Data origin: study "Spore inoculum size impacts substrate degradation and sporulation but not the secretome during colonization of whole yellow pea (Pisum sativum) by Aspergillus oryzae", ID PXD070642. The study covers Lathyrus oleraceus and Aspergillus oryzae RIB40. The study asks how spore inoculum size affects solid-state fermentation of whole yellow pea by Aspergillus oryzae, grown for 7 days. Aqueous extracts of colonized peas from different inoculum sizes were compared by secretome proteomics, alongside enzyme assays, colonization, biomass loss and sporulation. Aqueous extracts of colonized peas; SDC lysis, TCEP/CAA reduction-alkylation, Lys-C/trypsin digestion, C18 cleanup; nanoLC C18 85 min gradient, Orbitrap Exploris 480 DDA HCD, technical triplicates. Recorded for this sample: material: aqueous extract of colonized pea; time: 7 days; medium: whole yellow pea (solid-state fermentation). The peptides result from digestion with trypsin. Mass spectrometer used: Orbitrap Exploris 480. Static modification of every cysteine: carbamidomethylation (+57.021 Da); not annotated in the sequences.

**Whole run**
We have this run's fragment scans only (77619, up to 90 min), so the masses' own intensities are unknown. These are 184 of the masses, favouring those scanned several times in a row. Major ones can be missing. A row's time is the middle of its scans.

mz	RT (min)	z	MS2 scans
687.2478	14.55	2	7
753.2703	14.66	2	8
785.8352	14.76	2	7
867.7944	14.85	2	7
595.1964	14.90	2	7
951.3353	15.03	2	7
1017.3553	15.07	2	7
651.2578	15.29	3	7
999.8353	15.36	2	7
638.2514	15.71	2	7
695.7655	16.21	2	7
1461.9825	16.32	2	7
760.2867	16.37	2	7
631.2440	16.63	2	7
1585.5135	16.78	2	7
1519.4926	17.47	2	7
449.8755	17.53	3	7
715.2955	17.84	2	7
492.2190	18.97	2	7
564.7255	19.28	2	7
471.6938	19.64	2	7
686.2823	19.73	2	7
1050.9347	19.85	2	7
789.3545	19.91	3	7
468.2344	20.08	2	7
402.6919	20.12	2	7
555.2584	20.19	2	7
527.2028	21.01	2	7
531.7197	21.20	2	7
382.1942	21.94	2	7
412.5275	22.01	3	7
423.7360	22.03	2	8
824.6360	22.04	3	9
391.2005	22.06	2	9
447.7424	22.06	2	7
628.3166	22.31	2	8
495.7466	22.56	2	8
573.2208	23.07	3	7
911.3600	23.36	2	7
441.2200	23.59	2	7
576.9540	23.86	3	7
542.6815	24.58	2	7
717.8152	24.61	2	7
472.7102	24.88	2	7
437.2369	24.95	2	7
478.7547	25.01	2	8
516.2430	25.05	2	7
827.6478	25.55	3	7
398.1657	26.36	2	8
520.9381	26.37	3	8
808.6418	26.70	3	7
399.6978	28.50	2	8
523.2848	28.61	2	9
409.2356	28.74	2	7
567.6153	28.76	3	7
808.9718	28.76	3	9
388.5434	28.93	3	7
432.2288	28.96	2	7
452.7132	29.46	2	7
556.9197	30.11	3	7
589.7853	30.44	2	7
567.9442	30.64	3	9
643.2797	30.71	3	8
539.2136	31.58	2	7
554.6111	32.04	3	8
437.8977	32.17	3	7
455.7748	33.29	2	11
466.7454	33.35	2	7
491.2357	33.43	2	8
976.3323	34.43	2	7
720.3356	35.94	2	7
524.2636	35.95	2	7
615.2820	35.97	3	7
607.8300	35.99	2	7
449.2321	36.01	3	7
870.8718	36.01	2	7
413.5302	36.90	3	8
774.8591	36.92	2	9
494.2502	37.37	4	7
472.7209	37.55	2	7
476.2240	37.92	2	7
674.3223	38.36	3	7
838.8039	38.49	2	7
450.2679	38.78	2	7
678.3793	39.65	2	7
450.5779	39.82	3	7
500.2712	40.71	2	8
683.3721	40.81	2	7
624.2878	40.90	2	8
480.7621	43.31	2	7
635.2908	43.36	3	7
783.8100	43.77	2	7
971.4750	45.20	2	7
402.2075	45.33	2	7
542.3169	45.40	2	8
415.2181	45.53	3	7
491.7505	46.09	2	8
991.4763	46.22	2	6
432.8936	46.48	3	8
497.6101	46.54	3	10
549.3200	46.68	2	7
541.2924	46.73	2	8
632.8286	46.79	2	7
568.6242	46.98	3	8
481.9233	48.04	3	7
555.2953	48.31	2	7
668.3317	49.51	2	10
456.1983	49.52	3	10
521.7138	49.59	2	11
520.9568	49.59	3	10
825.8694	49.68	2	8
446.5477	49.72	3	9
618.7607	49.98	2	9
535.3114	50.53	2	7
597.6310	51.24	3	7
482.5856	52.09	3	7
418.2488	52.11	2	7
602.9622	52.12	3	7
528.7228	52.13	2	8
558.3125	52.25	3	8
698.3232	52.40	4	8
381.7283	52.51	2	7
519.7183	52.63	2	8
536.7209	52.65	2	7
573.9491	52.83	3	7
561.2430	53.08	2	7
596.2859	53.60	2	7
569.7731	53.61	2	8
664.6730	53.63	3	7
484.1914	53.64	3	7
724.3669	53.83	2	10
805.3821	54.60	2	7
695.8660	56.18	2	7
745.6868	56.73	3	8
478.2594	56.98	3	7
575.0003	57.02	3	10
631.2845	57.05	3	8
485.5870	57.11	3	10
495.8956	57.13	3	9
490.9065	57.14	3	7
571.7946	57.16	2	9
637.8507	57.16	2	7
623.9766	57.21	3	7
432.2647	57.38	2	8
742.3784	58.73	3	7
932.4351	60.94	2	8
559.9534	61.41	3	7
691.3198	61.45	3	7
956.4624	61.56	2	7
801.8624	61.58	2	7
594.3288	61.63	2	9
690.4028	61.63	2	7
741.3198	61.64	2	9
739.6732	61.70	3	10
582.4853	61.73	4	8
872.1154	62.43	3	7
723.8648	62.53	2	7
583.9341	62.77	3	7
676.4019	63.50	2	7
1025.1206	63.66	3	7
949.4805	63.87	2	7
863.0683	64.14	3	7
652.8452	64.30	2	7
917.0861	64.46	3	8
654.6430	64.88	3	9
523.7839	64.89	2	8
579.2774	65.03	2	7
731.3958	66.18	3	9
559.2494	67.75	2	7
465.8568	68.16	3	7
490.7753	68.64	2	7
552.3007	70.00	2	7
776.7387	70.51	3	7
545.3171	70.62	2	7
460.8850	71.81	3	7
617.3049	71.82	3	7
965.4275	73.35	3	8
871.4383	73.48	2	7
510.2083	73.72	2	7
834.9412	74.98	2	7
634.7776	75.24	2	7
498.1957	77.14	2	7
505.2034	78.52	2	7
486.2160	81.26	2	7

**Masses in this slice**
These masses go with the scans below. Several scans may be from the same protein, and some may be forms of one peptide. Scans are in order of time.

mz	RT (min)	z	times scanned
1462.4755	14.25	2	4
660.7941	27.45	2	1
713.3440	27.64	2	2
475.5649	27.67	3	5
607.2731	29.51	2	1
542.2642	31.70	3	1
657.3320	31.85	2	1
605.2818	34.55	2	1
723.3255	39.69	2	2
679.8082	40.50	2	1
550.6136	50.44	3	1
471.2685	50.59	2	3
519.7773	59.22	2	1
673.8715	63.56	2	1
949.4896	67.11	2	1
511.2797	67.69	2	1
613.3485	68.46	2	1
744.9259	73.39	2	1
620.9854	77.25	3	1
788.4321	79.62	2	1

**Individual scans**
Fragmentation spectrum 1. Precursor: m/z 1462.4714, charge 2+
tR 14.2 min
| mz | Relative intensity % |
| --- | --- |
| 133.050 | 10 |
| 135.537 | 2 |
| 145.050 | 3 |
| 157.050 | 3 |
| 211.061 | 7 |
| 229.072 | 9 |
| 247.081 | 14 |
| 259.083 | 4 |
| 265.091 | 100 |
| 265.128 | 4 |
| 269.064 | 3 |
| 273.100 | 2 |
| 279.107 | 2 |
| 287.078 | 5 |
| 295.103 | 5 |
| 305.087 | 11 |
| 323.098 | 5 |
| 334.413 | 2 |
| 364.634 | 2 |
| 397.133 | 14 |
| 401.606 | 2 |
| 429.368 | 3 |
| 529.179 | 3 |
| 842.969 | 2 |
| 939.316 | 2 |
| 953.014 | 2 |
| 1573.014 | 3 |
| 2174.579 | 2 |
Proposed peptide: none found

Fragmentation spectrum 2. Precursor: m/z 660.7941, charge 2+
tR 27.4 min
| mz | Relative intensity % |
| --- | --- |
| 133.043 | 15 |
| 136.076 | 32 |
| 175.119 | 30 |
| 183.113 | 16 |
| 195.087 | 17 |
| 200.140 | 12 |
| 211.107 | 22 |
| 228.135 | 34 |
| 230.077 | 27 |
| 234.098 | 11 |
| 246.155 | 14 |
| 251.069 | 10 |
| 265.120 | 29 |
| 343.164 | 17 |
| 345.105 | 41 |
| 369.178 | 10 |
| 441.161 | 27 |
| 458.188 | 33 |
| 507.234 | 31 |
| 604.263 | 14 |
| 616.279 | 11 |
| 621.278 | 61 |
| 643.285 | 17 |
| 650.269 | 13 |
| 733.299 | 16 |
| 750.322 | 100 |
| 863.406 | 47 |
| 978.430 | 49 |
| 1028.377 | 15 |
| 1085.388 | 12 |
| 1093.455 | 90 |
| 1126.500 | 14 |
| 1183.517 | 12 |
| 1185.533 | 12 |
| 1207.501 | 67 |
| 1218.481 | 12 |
Proposed peptide: INDDLENTCAR
Certainty: 99%
Source protein: DNA, SC113 (AO090120000370, Q2U658)
Marked peaks:
- immonium C(cam), 133.043
- y1+, 175.119
- a2+, 200.140
- b2-NH3+, 211.107
- b2+, 228.135
- ND internal, 230.077
- y2+, 246.155
- b3+, 343.164
- NDD internal, 345.105
- b4-NH3+, 441.161
- b4+, 458.188
- y4+, 507.234
- y5+, 621.278
- y6-NH3+, 733.299
- y6+, 750.322
- y7+, 863.406
- y8+, 978.430
- y9+, 1093.455
- y10+, 1207.501

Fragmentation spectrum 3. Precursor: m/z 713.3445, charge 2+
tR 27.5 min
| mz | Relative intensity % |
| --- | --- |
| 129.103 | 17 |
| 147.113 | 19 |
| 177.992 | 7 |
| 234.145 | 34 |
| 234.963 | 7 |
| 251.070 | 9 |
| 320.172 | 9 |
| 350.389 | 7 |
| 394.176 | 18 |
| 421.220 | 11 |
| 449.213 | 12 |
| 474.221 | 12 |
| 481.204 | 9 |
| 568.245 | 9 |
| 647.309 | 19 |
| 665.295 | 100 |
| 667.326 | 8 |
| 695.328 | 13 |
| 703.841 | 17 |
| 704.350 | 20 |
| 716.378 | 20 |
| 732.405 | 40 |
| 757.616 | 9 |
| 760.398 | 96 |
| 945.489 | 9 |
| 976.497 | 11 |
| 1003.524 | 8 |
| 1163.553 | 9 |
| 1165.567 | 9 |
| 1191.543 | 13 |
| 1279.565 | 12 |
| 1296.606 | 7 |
Proposed peptide: YREPTIPSSCSK selected as M+1
Certainty: 99%
Source protein: DNA, SC011 (AO090011000343, Q2U0Q6)
Marked peaks:
- y1-H2O+, 129.103
- y1+, 147.113
- y2+, 234.145
- b2+, 320.172
- y3+, 394.176
- a3+, 421.220
- b3+, 449.213
- y4+, 481.204
- y5+, 568.245
- b5+, 647.309
- y6+, 665.295
- precursor-H2O++, 703.841
- a6+, 732.405
- b6+, 760.398
- a10+, 1163.553
- b10+, 1191.543

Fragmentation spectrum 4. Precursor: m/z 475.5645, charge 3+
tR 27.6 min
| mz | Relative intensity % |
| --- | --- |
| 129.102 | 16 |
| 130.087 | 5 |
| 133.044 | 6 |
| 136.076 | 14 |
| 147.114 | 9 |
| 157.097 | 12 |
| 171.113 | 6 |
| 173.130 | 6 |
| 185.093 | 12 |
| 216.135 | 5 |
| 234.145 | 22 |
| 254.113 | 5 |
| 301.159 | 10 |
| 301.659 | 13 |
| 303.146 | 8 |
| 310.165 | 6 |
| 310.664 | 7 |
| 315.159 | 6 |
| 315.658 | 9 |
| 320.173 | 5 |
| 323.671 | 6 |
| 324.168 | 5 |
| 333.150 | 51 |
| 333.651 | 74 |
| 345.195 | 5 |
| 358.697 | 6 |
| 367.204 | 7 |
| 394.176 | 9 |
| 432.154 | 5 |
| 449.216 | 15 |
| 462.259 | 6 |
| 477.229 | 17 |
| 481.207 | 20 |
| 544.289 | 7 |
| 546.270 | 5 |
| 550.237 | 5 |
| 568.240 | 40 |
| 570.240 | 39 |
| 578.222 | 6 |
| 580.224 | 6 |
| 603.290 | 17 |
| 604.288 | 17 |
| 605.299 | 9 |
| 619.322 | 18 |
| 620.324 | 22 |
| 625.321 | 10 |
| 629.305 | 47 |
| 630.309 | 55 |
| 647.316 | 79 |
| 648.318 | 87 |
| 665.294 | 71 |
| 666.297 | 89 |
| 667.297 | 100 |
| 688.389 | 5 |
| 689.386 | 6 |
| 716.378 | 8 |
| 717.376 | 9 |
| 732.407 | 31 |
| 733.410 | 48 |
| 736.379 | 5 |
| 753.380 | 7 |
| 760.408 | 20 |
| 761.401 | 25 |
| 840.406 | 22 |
Proposed peptide: YREPTIPSSCSK
Certainty: 99%
Source protein: DNA, SC011 (AO090011000343, Q2U0Q6)
Marked peaks:
- y1-H2O+, 129.102
- y1-NH3+, 130.087
- immonium C(cam), 133.044
- immonium Y, 136.076
- y1+, 147.114
- y2-H2O+, 216.135
- y2+, 234.145
- b2-NH3+, 303.146
- b5-H2O++, 315.159
- b2+, 320.173
- y6++, 333.150
- y3+, 394.176
- PSSC internal, 432.154
- b3+, 449.216
- y4+, 481.207
- b4+, 546.270
- y5+, 568.240
- a5+, 619.322
- b5-H2O+, 629.305
- b5+, 647.316
- y6+, 665.294

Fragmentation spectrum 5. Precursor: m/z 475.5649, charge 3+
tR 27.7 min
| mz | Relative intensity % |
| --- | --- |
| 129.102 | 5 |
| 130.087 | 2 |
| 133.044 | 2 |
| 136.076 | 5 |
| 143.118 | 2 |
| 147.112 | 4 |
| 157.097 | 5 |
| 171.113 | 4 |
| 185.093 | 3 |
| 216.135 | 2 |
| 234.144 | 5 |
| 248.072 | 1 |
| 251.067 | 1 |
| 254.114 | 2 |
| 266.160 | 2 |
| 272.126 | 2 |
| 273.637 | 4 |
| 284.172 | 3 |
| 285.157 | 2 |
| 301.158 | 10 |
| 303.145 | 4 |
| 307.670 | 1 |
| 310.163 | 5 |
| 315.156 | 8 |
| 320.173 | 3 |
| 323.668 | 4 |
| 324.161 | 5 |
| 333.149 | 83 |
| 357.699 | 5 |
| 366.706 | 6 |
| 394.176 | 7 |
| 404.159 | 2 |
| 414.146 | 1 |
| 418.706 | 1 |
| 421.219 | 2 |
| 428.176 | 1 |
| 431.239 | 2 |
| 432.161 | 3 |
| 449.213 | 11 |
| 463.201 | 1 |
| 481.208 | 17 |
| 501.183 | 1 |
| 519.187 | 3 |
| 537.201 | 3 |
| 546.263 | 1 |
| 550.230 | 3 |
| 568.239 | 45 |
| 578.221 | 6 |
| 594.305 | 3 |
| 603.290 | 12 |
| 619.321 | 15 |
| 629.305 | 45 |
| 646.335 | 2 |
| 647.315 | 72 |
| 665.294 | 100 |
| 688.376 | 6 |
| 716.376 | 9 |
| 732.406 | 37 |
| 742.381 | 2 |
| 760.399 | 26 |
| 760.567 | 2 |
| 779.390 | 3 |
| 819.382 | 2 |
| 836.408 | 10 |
Same precursor as scan 4 and at about the same time. Recurring here: that scan's b5+, y1+, y2+, y3+, y4+, y5+, y6+ and y6++.
Proposed peptide: YREPTIPSSCSK
Certainty: 99%
Source protein: DNA, SC011 (AO090011000343, Q2U0Q6)
Marked peaks:
- y1-H2O+, 129.102
- y1-NH3+, 130.087
- immonium C(cam), 133.044
- immonium Y, 136.076
- y1+, 147.112
- PS-CO internal, 157.097
- PS internal, 185.093
- y2-H2O+, 216.135
- y2+, 234.144
- SC internal, 248.072
- PSS-H2O internal, 254.114
- PSS internal, 272.126
- b4++, 273.637
- b2-NH3+, 303.145
- b5-H2O++, 315.156
- b2+, 320.173
- b5++, 324.161
- y6++, 333.149
- y3+, 394.176
- a3+, 421.219
- b3+, 449.213
- y4-H2O+, 463.201
- y4+, 481.208
- PSSCS internal, 519.187
- b4+, 546.263
- y5-H2O+, 550.230
- y5+, 568.239
- a5+, 619.321
- b5-H2O+, 629.305
- b5+, 647.315
- y6+, 665.294
- a6+, 732.406
- b6-H2O+, 742.381
- b6+, 760.399

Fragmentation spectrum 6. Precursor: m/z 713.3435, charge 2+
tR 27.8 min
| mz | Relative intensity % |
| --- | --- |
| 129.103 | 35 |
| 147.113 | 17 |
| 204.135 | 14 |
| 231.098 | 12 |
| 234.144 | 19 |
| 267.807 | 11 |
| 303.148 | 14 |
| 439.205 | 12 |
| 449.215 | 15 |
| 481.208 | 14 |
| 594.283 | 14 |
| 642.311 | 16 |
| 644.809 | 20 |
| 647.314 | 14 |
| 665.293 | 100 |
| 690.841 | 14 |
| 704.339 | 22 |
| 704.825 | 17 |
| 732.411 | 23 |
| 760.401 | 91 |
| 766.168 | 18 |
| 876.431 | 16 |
Proposed peptide: YREPTIPSSCSK selected as M+1
Certainty: 99%
Source protein: DNA, SC011 (AO090011000343, Q2U0Q6)
Marked peaks:
- y1-H2O+, 129.103
- y1+, 147.113
- y2+, 234.144
- b2-NH3+, 303.148
- b3+, 449.215
- y4+, 481.208
- b5+, 647.314
- y6+, 665.293
- precursor-NH3++, 704.339
- b6+, 760.401

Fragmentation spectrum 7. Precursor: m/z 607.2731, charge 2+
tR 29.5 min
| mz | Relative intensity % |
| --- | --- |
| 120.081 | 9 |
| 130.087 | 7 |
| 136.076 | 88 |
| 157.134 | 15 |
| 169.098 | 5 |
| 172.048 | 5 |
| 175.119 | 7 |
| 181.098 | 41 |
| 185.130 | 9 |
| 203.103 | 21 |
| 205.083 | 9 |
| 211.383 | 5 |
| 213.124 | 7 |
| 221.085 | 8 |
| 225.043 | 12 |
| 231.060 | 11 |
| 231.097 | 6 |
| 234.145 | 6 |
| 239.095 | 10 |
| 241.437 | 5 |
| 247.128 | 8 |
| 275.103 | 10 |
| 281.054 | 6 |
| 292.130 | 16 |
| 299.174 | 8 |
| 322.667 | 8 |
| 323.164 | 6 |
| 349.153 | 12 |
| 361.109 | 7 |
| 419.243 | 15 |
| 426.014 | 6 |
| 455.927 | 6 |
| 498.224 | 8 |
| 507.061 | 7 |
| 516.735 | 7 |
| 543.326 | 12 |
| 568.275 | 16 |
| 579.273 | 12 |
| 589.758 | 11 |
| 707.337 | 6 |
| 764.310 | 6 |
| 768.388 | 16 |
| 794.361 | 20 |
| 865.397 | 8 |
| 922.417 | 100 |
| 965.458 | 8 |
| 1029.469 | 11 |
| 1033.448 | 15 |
Proposed peptide: YQGASQCPFR
Certainty: 99%
Source protein: DNA, SC023 (AO090023000371, Q2UHN9)
Marked peaks:
- immonium F, 120.081
- immonium Y, 136.076
- y1+, 175.119
- b2-NH3+, 275.103
- b2+, 292.130
- b3+, 349.153
- y3+, 419.243
- y9-H2O++, 516.735
- y4+, 579.273
- y5+, 707.337
- y6+, 794.361
- y7+, 865.397
- y8+, 922.417
- y9-NH3+, 1033.448

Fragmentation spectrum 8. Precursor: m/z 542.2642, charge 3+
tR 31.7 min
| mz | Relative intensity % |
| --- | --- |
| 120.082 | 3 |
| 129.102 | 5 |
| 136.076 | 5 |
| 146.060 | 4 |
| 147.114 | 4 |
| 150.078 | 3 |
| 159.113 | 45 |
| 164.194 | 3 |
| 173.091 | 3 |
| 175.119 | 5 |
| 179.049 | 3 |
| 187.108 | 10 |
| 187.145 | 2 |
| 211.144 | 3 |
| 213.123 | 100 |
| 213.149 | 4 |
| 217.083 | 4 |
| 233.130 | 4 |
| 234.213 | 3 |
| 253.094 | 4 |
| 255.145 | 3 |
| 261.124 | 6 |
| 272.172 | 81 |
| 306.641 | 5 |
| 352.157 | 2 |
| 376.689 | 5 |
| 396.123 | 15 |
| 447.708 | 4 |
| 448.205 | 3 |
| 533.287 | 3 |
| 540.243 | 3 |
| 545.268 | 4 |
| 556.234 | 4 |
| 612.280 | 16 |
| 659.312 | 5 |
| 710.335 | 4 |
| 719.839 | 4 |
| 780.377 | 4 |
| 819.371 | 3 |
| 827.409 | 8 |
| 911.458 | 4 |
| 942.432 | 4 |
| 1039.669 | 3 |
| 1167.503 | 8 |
Proposed peptide: SVPYVHDPANGTDPR
Certainty: 99%
Source protein: DNA, SC113 (AO090120000370, Q2U658)
Marked peaks:
- immonium Y, 136.076
- a2+, 159.113
- y1+, 175.119
- b2+, 187.108
- TD internal, 217.083
- PY-CO internal, 233.130
- HD internal, 253.094
- y2-NH3+, 255.145
- PY internal, 261.124
- y2+, 272.172
- y10++, 540.243
- y5+, 545.268
- PANGTD internal, 556.234
- PYVHD internal, 612.280
- y6+, 659.312
- y13++, 719.839
- y8+, 827.409
- y9+, 942.432

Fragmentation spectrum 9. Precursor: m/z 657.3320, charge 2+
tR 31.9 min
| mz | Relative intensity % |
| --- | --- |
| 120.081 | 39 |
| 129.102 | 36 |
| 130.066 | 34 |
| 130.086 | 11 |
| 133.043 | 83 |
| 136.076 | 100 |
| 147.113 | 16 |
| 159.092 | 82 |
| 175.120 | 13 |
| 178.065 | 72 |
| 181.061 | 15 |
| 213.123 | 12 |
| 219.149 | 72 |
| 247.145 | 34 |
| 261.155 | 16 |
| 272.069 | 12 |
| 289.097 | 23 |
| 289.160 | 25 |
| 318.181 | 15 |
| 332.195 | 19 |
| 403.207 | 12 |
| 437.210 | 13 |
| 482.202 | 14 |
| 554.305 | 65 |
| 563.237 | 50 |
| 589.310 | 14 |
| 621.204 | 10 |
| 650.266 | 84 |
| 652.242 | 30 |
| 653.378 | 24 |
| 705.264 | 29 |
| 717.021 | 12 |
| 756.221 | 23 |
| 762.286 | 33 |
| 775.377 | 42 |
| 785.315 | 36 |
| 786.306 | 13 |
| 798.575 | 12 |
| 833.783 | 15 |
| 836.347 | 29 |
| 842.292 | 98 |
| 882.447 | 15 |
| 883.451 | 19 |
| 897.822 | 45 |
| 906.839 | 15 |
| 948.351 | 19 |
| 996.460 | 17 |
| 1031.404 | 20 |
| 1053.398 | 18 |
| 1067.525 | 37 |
Proposed peptide: FVANGGDVPGPQR
Certainty: 90%
Source protein: DNA, SC113 (AO090120000370, Q2U658)
Marked peaks:
- immonium F, 120.081
- y1+, 175.120
- a2+, 219.149
- b2+, 247.145
- b3+, 318.181
- y5+, 554.305
- y6+, 653.378
- y9+, 882.447
- y11+, 1067.525
Probably co-isolated: AGDTHSTDYTM[Oxidation]GEWAANK [z=3] - y1+ 147.113, y2+ 261.155, y3+ 332.195, b5+ 482.202, y5+ 589.310, y7+ 775.377

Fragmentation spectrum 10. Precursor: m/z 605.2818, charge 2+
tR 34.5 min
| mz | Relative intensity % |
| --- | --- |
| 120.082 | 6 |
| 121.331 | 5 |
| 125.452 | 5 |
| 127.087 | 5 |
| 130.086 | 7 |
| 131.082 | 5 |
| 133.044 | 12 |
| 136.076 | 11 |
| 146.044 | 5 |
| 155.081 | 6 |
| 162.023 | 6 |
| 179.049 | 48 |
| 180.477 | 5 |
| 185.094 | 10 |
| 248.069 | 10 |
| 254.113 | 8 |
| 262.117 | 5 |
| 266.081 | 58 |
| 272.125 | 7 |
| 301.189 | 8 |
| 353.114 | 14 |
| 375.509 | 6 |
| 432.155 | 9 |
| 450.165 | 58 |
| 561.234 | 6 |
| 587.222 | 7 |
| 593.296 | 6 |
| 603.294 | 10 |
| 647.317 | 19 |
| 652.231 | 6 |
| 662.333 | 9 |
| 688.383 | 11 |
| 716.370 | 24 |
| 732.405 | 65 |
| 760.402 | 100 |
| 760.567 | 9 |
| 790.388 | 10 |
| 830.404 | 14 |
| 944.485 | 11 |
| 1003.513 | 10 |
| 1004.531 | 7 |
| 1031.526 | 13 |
Against scan 4, the neutral mass is about 215.12 Da lighter. Shared peaks include that scan's b5+. Shifted by that mass: that scan's y3+ to 179.049 (y1+ here), y4+ to 266.081 (y2+ here), y5+ to 353.114 (y3+ here), y6+ to 450.165 (y4+ here).
Proposed peptide: YREPTIPSSC
Certainty: 99%
Source protein: DNA, SC011 (AO090011000343, Q2U0Q6)
Marked peaks:
- immonium C(cam), 133.044
- immonium Y, 136.076
- y1+, 179.049
- PS internal, 185.094
- y2-H2O+, 248.069
- PSS-H2O internal, 254.113
- y2+, 266.081
- PSS internal, 272.125
- y3+, 353.114
- y4-H2O+, 432.155
- y4+, 450.165
- b5+, 647.317
- a6+, 732.405
- b6+, 760.402
- b8+, 944.485
- b9+, 1031.526

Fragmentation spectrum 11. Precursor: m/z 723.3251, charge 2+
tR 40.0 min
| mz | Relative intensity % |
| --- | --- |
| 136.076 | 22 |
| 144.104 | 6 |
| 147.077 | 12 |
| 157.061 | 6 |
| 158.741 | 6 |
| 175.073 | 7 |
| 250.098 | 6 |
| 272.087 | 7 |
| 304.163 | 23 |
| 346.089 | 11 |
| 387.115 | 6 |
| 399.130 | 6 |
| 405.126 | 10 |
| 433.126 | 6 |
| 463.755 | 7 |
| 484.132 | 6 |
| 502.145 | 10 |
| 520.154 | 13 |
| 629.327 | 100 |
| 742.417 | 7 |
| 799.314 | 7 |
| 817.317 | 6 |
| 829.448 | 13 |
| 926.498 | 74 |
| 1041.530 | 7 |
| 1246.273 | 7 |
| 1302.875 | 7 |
Proposed peptide: SSDDDPSIPLDER
Certainty: 99%
Source protein: DNA, SC113 (AO090120000370, Q2U658)
Marked peaks:
- a2+, 147.077
- b2-H2O+, 157.061
- b2+, 175.073
- b3-H2O+, 272.087
- y2+, 304.163
- DDD internal, 346.089
- b4-H2O+, 387.115
- b4+, 405.126
- y8++, 463.755
- b5-H2O+, 502.145
- b5+, 520.154
- y5+, 629.327
- y6+, 742.417
- b8-H2O+, 799.314
- b8+, 817.317
- y7+, 829.448
- y8+, 926.498
- y9+, 1041.530

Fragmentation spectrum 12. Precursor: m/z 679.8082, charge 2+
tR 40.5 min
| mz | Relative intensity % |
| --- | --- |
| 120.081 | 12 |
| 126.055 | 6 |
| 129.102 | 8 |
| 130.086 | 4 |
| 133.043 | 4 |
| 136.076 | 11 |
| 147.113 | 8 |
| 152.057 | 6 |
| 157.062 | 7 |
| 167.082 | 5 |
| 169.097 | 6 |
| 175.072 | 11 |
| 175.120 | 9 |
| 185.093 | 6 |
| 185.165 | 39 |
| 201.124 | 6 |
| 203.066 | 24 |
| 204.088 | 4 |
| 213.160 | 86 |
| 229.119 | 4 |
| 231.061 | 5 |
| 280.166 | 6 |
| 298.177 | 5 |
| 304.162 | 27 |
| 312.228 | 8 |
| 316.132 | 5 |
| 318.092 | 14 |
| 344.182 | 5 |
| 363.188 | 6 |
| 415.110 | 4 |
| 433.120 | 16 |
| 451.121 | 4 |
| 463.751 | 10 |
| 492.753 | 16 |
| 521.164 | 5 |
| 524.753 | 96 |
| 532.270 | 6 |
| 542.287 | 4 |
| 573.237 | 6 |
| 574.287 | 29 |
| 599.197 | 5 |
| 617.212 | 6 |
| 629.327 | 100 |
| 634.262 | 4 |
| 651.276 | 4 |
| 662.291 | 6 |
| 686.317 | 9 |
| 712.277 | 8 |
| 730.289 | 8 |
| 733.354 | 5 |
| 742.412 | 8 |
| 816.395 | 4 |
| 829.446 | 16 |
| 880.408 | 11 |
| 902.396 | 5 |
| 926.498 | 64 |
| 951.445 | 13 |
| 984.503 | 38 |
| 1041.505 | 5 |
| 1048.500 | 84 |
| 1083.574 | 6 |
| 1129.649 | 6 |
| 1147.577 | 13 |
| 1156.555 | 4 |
Relative to scan 11, this peptide measures about 87.03 Da lighter. Recurring here: scan 11's y2+, y5+, y6+, y7+, y8+ and y8++. Moved by the same mass: scan 11's b4+ to 318.092 (b3+ here), b5+ to 433.120 (b4+ here), b8+ to 730.289 (b7+ here).
Proposed peptide: SDDDPSIPLDER
Certainty: 99%
Source protein: DNA, SC113 (AO090120000370, Q2U658)
Marked peaks:
- a2+, 175.072
- y1+, 175.120
- b2+, 203.066
- PSI-H2O internal, 280.166
- PSI internal, 298.177
- y2+, 304.162
- b3+, 318.092
- b4-H2O+, 415.110
- b4+, 433.120
- y8++, 463.751
- y4+, 532.270
- b6-H2O+, 599.197
- b6+, 617.212
- y5+, 629.327
- b7-H2O+, 712.277
- b7+, 730.289
- y6+, 742.412
- y7+, 829.446
- y8+, 926.498
- y9+, 1041.505
- y10+, 1156.555

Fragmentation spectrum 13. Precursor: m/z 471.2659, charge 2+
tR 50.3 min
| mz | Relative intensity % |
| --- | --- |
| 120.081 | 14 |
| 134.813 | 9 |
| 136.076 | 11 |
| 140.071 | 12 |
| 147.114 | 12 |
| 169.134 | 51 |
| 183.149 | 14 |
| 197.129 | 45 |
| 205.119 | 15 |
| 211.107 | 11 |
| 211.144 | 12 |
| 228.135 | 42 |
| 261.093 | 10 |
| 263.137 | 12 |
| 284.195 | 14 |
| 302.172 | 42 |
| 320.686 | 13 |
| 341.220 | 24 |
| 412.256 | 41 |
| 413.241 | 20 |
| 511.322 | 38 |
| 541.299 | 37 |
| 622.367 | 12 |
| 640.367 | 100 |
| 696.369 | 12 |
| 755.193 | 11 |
Proposed peptide: VQLAVEPVS
Certainty: 99%
Source protein: DNA, SC011 (AO090011000343, Q2U0Q6)
Marked peaks:
- PV-CO internal, 169.134
- PV internal, 197.129
- y2+, 205.119
- b2-NH3+, 211.107
- b2+, 228.135
- LAV internal, 284.195
- y3+, 302.172
- b3+, 341.220
- b4+, 412.256
- LAVE internal, 413.241
- b5+, 511.322
- b6+, 640.367

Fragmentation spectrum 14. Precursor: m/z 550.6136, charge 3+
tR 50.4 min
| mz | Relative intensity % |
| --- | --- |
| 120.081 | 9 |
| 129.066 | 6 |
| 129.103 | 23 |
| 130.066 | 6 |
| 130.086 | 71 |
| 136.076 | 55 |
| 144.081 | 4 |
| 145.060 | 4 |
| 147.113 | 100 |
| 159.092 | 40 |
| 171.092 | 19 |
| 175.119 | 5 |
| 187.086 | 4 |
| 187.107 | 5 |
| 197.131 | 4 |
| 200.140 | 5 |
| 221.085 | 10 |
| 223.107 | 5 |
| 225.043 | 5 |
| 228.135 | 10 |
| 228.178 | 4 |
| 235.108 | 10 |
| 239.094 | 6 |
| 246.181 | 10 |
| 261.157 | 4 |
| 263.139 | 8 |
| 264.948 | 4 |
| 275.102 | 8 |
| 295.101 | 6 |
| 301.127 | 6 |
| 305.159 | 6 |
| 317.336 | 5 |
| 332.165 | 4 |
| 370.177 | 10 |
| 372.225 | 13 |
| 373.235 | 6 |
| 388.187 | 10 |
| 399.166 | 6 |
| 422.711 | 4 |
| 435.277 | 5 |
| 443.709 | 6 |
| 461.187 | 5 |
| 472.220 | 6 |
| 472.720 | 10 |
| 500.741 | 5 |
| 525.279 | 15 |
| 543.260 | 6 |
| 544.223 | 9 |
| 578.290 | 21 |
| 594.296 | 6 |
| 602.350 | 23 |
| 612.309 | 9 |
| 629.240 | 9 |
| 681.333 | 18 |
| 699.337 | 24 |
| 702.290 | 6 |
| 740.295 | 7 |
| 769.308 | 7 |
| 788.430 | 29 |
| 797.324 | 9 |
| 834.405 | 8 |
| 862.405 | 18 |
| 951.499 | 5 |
Proposed peptide: GRPVDSSYWNIEVK
Certainty: 99%
Source protein: DNA, SC113 (AO090120000370, Q2U658)
Marked peaks:
- y1-H2O+, 129.103
- y1-NH3+, 130.086
- immonium Y, 136.076
- y1+, 147.113
- immonium W, 159.092
- NI-CO internal, 200.140
- NI internal, 228.135
- y2+, 246.181
- b5++, 263.139
- WN internal, 301.127
- b5+, 525.279
- WNIE internal, 543.260
- b6-H2O+, 594.296
- y5+, 602.350
- b6+, 612.309
- b7-H2O+, 681.333
- b7+, 699.337
- y6+, 788.430
- a8+, 834.405
- b8+, 862.405
- y7+, 951.499

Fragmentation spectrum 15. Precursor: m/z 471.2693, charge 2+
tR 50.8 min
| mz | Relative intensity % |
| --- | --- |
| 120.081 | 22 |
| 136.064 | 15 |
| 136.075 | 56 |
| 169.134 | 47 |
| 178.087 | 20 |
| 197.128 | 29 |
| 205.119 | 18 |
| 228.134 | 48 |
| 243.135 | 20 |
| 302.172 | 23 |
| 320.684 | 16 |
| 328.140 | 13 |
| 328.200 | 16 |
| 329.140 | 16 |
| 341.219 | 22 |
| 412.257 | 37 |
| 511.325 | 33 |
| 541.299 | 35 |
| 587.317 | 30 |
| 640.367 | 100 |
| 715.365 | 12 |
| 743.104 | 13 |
The same precursor as scan 13 and at about the same time. The peaks in common include that scan's b2+, b3+, b4+, b5+, b6+, y2+ and y3+.
Proposed peptide: VQLAVEPVS
Certainty: 99%
Source protein: DNA, SC011 (AO090011000343, Q2U0Q6)
Marked peaks:
- PV-CO internal, 169.134
- PV internal, 197.128
- y2+, 205.119
- b2+, 228.134
- y3+, 302.172
- b3+, 341.219
- b4+, 412.257
- b5+, 511.325
- b6+, 640.367

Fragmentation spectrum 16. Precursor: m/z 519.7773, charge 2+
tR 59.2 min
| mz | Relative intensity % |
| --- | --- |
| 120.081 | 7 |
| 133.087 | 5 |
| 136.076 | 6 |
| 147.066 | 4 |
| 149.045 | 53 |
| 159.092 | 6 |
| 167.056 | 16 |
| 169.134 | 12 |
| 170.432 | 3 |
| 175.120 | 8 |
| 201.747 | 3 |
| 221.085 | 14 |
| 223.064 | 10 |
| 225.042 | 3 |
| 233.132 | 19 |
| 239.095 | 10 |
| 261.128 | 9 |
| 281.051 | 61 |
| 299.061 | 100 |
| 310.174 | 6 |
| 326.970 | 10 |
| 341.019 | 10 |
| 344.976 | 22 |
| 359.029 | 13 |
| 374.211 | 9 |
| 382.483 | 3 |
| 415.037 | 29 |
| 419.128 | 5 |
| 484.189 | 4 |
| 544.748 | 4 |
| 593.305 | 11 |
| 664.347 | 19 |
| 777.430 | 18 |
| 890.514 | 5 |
Proposed peptide: M[Oxidation]LLAGVFDR selected as M+1
Certainty: 99%
Source protein: DNA, SC113 (AO090120000370, Q2U658)
Marked peaks:
- immonium F, 120.081
- y1+, 175.120
- a2+, 233.132
- b2+, 261.128
- b3+, 374.211
- y5+, 593.305
- y6+, 664.347
- y7+, 777.430
- y8+, 890.514

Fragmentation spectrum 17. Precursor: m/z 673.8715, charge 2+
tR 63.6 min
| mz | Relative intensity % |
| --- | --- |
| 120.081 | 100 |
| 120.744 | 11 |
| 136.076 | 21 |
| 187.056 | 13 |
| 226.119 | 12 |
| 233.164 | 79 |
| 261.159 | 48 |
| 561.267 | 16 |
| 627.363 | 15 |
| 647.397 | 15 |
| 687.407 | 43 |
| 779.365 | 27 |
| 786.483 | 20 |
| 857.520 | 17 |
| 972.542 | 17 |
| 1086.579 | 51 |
Proposed peptide: LFNDAVIEAINK
Certainty: 99%
Source protein: Isocitrate lyase (AO090009000219, Q2UUQ5)
Marked peaks:
- immonium F, 120.081
- a2+, 233.164
- b2+, 261.159
- b5+, 561.267
- y6+, 687.407
- y7+, 786.483
- y8+, 857.520
- y9+, 972.542
- b10+, 1086.579

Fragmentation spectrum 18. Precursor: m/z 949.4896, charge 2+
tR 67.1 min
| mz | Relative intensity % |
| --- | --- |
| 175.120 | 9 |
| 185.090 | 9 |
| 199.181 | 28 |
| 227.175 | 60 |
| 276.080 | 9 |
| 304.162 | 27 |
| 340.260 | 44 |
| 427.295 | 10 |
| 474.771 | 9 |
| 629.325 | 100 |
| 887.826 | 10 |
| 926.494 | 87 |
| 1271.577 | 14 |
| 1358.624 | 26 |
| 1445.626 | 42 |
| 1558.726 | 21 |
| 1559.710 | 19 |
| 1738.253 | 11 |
Compared with scan 11, this peptide measures about 452.33 Da heavier. The peaks in common include that scan's y2+, y5+ and y8+.
Proposed peptide: LIILSSDDDPSIPLDER
Certainty: 99%
Source protein: DNA, SC113 (AO090120000370, Q2U658)
Marked peaks:
- y1+, 175.120
- PS internal, 185.090
- a2+, 199.181
- b2+, 227.175
- y2+, 304.162
- b3+, 340.260
- y5+, 629.325
- y8+, 926.494
- y11+, 1271.577
- y13+, 1445.626
- y14+, 1558.726

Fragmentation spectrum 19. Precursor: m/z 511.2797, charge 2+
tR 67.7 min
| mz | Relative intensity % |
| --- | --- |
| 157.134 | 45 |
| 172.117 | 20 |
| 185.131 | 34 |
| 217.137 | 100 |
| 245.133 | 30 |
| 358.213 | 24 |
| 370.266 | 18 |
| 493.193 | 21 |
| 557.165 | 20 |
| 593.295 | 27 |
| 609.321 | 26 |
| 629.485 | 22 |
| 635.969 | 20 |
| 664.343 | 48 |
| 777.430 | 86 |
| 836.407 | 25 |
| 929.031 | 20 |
Proposed peptide: MLLAGVFDR
Certainty: 70%
Source protein: DNA, SC113 (AO090120000370, Q2U658), if the peptide is right
Marked peaks:
- LA-CO internal, 157.134
- LA internal, 185.131
- a2+, 217.137
- b2+, 245.133
- b3+, 358.213
- y5+, 593.295
- y6+, 664.343
- y7+, 777.430

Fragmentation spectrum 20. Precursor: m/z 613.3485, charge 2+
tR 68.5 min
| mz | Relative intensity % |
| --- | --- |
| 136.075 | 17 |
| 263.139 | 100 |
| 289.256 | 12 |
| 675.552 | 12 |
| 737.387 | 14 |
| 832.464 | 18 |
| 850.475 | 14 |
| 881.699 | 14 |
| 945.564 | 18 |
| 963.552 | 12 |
Proposed peptide: ILLAHSGGTLPF
Certainty: 60%
Source protein: DNA, SC113 (AO090120000370, Q2U658), if the peptide is right
Marked peaks:
- y2+, 263.139
- b9-H2O+, 832.464
- b9+, 850.475
- b10-H2O+, 945.564
- b10+, 963.552

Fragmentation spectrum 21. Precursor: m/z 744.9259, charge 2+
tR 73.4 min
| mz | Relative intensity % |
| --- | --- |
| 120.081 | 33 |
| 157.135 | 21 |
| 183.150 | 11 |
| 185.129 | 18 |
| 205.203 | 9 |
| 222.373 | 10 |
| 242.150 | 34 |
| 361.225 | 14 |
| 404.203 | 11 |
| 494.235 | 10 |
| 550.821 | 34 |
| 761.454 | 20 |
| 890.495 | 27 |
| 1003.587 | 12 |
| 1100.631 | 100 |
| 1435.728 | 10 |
Proposed peptide: ALGFPLETTIAVTR
Certainty: 90%
Source protein: DNA, SC113 (AO090120000370, Q2U658)
Marked peaks:
- immonium F, 120.081
- a2+, 157.135
- b2+, 185.129
- b3+, 242.150
- y10++, 550.821
- y7+, 761.454
- y8+, 890.495
- y9+, 1003.587
- y10+, 1100.631

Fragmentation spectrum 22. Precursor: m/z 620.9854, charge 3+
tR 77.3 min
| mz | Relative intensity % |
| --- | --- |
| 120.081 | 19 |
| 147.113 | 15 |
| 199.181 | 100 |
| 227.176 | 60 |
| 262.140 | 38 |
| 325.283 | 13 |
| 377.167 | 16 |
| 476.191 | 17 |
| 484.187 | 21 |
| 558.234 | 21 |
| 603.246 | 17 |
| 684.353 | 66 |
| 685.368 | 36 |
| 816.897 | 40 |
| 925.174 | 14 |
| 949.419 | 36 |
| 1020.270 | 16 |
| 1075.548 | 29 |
Proposed peptide: LLFGTDHPFFPPLDDK selected as M+2
Certainty: 90%
Source protein: DNA, SC113 (AO090120000370, Q2U658)
Marked peaks:
- immonium F, 120.081
- y1+, 147.113
- a2+, 199.181
- b2+, 227.176
- y2+, 262.140
- y3+, 377.167
- y6+, 684.353
- y14++, 816.897
- y9+, 1075.548

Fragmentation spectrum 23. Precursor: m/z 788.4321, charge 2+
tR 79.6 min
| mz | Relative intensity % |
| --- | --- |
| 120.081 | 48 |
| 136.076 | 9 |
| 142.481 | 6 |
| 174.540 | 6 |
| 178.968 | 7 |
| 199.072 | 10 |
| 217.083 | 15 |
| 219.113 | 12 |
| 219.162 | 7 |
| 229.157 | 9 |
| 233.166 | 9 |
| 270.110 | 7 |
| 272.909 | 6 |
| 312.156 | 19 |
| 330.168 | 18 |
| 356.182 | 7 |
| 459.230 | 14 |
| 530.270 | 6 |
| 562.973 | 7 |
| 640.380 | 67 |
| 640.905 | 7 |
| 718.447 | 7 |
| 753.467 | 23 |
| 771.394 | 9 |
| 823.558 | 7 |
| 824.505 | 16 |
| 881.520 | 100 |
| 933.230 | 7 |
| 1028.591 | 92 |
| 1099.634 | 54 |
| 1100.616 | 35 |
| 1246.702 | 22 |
Proposed peptide: ESLFAFGALPLSAPR
Certainty: 99%
Source protein: DNA, SC113 (AO090120000370, Q2U658)
Marked peaks:
- immonium F, 120.081
- b2-H2O+, 199.072
- b2+, 217.083
- FA internal, 219.113
- b3-H2O+, 312.156
- b3+, 330.168
- b4-H2O+, 459.230
- b5-H2O+, 530.270
- y6+, 640.380
- y7+, 753.467
- y8+, 824.505
- y9+, 881.520
- y10+, 1028.591
- y11+, 1099.634
- y12+, 1246.702

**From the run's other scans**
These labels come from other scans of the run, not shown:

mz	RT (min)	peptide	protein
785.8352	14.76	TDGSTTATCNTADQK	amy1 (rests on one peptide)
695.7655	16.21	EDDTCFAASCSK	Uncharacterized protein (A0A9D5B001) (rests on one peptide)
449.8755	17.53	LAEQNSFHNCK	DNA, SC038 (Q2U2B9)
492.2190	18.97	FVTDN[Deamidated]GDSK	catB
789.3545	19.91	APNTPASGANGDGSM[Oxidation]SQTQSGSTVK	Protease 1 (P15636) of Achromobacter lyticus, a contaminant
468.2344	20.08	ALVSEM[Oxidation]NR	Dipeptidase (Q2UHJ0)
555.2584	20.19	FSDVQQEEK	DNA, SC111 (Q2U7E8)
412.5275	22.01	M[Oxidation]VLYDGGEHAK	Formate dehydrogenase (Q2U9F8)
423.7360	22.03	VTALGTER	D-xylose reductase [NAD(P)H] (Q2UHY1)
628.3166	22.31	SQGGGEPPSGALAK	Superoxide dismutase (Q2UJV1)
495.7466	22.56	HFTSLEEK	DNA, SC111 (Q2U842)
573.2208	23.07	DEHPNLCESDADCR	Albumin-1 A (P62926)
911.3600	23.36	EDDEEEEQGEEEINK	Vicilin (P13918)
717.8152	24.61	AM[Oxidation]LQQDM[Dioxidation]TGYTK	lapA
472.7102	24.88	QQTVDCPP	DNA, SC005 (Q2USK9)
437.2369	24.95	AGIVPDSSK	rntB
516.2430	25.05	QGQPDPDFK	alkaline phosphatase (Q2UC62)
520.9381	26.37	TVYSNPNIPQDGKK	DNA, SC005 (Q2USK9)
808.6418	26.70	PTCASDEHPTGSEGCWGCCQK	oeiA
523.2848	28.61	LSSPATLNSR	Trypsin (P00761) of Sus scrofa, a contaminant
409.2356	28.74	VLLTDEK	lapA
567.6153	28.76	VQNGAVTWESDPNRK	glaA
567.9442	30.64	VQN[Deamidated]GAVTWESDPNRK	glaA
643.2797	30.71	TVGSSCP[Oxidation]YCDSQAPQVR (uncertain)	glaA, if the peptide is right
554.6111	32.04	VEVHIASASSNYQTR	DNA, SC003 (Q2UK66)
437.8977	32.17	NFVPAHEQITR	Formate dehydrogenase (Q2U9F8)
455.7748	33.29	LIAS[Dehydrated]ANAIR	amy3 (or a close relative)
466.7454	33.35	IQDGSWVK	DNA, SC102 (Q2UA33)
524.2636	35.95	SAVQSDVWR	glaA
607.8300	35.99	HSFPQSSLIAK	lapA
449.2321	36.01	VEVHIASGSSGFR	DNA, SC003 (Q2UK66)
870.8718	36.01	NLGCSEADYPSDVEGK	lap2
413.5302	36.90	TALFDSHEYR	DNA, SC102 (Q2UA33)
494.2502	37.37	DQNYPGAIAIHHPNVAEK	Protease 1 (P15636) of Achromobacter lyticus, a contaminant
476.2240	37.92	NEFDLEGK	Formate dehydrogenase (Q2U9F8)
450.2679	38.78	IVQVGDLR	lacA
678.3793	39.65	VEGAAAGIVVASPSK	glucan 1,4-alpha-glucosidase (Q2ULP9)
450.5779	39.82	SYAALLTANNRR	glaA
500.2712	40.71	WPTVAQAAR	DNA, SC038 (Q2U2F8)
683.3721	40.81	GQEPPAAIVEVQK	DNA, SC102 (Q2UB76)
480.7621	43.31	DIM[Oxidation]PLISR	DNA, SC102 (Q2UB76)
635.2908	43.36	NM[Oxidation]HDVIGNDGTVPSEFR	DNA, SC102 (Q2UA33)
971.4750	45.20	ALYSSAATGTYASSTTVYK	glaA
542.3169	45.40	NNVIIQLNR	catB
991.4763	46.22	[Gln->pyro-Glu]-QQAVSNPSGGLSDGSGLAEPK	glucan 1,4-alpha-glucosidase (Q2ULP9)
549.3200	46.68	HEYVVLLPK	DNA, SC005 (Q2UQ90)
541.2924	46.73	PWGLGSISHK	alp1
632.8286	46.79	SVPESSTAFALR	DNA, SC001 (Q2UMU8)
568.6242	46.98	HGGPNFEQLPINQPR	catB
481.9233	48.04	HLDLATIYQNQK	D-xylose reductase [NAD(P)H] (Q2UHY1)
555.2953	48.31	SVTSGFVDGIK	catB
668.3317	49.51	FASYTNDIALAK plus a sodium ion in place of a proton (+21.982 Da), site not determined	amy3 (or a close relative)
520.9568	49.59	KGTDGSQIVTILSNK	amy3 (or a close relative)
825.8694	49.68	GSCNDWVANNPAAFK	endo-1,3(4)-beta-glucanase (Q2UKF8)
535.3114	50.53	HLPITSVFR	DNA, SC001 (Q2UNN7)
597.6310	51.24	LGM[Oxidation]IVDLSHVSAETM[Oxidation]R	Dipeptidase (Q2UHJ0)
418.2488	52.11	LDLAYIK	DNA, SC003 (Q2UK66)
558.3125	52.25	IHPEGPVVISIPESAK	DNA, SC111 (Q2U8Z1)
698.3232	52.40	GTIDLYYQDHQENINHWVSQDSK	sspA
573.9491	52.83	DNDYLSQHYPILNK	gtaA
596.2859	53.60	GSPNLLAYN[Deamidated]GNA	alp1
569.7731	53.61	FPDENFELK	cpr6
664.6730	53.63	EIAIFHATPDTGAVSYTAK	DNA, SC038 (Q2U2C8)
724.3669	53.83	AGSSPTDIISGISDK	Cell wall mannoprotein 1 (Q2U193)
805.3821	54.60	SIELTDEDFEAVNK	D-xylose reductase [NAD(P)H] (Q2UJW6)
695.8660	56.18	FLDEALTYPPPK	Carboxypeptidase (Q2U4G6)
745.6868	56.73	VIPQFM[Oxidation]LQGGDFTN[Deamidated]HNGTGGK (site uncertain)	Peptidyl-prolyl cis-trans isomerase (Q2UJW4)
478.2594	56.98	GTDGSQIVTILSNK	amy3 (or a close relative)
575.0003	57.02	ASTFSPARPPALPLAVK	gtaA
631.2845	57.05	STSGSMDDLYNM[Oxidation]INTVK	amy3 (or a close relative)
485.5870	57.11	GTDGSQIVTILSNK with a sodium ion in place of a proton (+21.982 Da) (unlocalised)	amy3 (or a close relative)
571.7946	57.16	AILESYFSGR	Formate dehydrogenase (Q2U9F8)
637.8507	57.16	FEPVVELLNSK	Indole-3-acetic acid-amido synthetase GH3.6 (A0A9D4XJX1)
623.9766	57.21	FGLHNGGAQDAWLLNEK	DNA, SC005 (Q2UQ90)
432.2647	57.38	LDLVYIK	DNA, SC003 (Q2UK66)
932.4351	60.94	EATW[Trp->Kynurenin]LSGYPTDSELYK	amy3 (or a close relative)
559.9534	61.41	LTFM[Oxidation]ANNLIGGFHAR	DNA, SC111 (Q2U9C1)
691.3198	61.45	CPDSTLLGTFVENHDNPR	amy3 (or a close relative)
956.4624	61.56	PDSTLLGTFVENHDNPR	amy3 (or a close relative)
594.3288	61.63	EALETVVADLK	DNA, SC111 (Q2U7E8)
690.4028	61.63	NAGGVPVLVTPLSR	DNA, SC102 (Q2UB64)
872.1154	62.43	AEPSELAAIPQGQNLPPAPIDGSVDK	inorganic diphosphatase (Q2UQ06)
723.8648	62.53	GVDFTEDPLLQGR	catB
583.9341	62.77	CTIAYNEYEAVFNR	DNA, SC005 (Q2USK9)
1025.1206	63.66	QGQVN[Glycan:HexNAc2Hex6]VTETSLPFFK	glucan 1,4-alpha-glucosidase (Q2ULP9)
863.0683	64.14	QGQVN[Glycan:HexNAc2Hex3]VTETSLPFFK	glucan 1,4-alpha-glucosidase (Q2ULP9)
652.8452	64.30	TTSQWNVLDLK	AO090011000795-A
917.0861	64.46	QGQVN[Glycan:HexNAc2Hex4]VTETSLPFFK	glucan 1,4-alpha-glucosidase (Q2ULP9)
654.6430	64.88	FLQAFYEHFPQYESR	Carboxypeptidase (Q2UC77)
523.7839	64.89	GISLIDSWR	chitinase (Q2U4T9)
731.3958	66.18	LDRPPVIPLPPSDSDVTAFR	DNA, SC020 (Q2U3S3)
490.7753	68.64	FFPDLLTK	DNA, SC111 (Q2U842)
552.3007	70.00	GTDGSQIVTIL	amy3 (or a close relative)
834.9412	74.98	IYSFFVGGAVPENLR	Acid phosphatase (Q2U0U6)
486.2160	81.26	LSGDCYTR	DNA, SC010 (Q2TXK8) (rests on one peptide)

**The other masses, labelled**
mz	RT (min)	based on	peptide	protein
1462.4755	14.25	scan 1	no label	-
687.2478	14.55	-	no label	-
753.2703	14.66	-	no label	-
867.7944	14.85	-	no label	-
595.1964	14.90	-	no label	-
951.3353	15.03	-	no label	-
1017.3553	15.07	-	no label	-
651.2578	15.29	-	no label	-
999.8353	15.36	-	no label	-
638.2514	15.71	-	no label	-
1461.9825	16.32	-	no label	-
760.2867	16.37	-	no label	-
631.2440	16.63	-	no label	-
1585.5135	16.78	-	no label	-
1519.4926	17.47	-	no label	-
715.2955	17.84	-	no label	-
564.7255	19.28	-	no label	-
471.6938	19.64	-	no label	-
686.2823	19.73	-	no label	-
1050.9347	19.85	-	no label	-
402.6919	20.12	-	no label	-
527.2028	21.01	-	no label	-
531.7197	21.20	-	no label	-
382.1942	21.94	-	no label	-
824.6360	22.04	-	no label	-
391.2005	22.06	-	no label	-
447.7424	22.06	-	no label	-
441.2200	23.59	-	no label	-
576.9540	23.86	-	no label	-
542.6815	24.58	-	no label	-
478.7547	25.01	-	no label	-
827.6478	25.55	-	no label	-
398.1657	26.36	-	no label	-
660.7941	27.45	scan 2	INDDLENTCAR	DNA, SC113 (Q2U658)
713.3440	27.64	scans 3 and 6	YREPTIPSSCSK selected as M+1	DNA, SC011 (Q2U0Q6)
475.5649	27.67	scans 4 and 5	YREPTIPSSCSK	DNA, SC011 (Q2U0Q6)
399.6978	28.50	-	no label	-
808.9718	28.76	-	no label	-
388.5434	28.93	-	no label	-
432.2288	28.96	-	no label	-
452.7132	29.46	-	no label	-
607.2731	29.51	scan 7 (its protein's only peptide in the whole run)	YQGASQCPFR	DNA, SC023 (Q2UHN9) (rests on one peptide)
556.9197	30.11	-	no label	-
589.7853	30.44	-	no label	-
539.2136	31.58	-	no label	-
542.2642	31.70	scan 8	SVPYVHDPANGTDPR	DNA, SC113 (Q2U658)
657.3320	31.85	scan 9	FVANGGDVPGPQR	DNA, SC113 (Q2U658)
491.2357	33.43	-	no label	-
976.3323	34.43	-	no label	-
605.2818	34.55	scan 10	YREPTIPSSC	DNA, SC011 (Q2U0Q6)
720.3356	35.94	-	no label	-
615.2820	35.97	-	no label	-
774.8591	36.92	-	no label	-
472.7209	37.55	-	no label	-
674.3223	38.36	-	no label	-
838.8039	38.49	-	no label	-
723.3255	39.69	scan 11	SSDDDPSIPLDER	DNA, SC113 (Q2U658)
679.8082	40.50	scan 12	SDDDPSIPLDER	DNA, SC113 (Q2U658)
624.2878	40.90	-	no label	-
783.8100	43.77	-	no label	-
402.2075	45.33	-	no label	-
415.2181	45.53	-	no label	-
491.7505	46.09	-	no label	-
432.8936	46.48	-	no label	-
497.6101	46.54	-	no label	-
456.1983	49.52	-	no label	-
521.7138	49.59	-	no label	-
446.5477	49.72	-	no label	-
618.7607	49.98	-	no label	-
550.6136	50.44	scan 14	GRPVDSSYWNIEVK	DNA, SC113 (Q2U658)
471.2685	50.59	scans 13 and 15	VQLAVEPVS	DNA, SC011 (Q2U0Q6)
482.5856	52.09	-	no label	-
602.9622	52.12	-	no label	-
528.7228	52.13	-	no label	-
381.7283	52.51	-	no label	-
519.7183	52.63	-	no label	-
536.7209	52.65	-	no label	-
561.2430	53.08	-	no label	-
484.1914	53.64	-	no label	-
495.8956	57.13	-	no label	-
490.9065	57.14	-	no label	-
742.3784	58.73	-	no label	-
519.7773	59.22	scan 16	M[Oxidation]LLAGVFDR selected as M+1	DNA, SC113 (Q2U658)
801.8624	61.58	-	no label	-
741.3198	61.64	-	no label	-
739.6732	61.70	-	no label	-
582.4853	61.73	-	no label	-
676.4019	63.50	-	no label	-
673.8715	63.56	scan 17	LFNDAVIEAINK	Isocitrate lyase (Q2UUQ5)
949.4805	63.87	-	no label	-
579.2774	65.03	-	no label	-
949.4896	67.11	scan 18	LIILSSDDDPSIPLDER	DNA, SC113 (Q2U658)
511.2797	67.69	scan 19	MLLAGVFDR (uncertain)	DNA, SC113 (Q2U658), if the peptide is right
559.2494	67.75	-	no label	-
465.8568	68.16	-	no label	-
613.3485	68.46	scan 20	ILLAHSGGTLPF (uncertain)	DNA, SC113 (Q2U658), if the peptide is right
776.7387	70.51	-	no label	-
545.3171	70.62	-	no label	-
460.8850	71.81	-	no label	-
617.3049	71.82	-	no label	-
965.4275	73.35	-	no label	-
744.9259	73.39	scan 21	ALGFPLETTIAVTR	DNA, SC113 (Q2U658)
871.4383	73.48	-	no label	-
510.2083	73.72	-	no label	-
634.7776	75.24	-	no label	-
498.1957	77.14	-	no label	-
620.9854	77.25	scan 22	LLFGTDHPFFPPLDDK selected as M+2	DNA, SC113 (Q2U658)
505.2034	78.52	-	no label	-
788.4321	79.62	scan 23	ESLFAFGALPLSAPR	DNA, SC113 (Q2U658)

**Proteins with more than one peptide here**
- Scans 2, 8, 9, 11, 12, 14, 16, 18, 21, 22 and 23: 11 peptides of DNA, SC113 (AO090120000370, Q2U658). These scans cover residues 26-71, 107-117, 134-148, 227-249, 281-293 and 327-342 of its 382 residues. Scans 19 and 20 may belong here too.
- Scans 3, 4, 5, 6, 10, 13 and 15: 3 peptides of DNA, SC011 (AO090011000343, Q2U0Q6). These scans cover residues 150-170 of its 170 residues.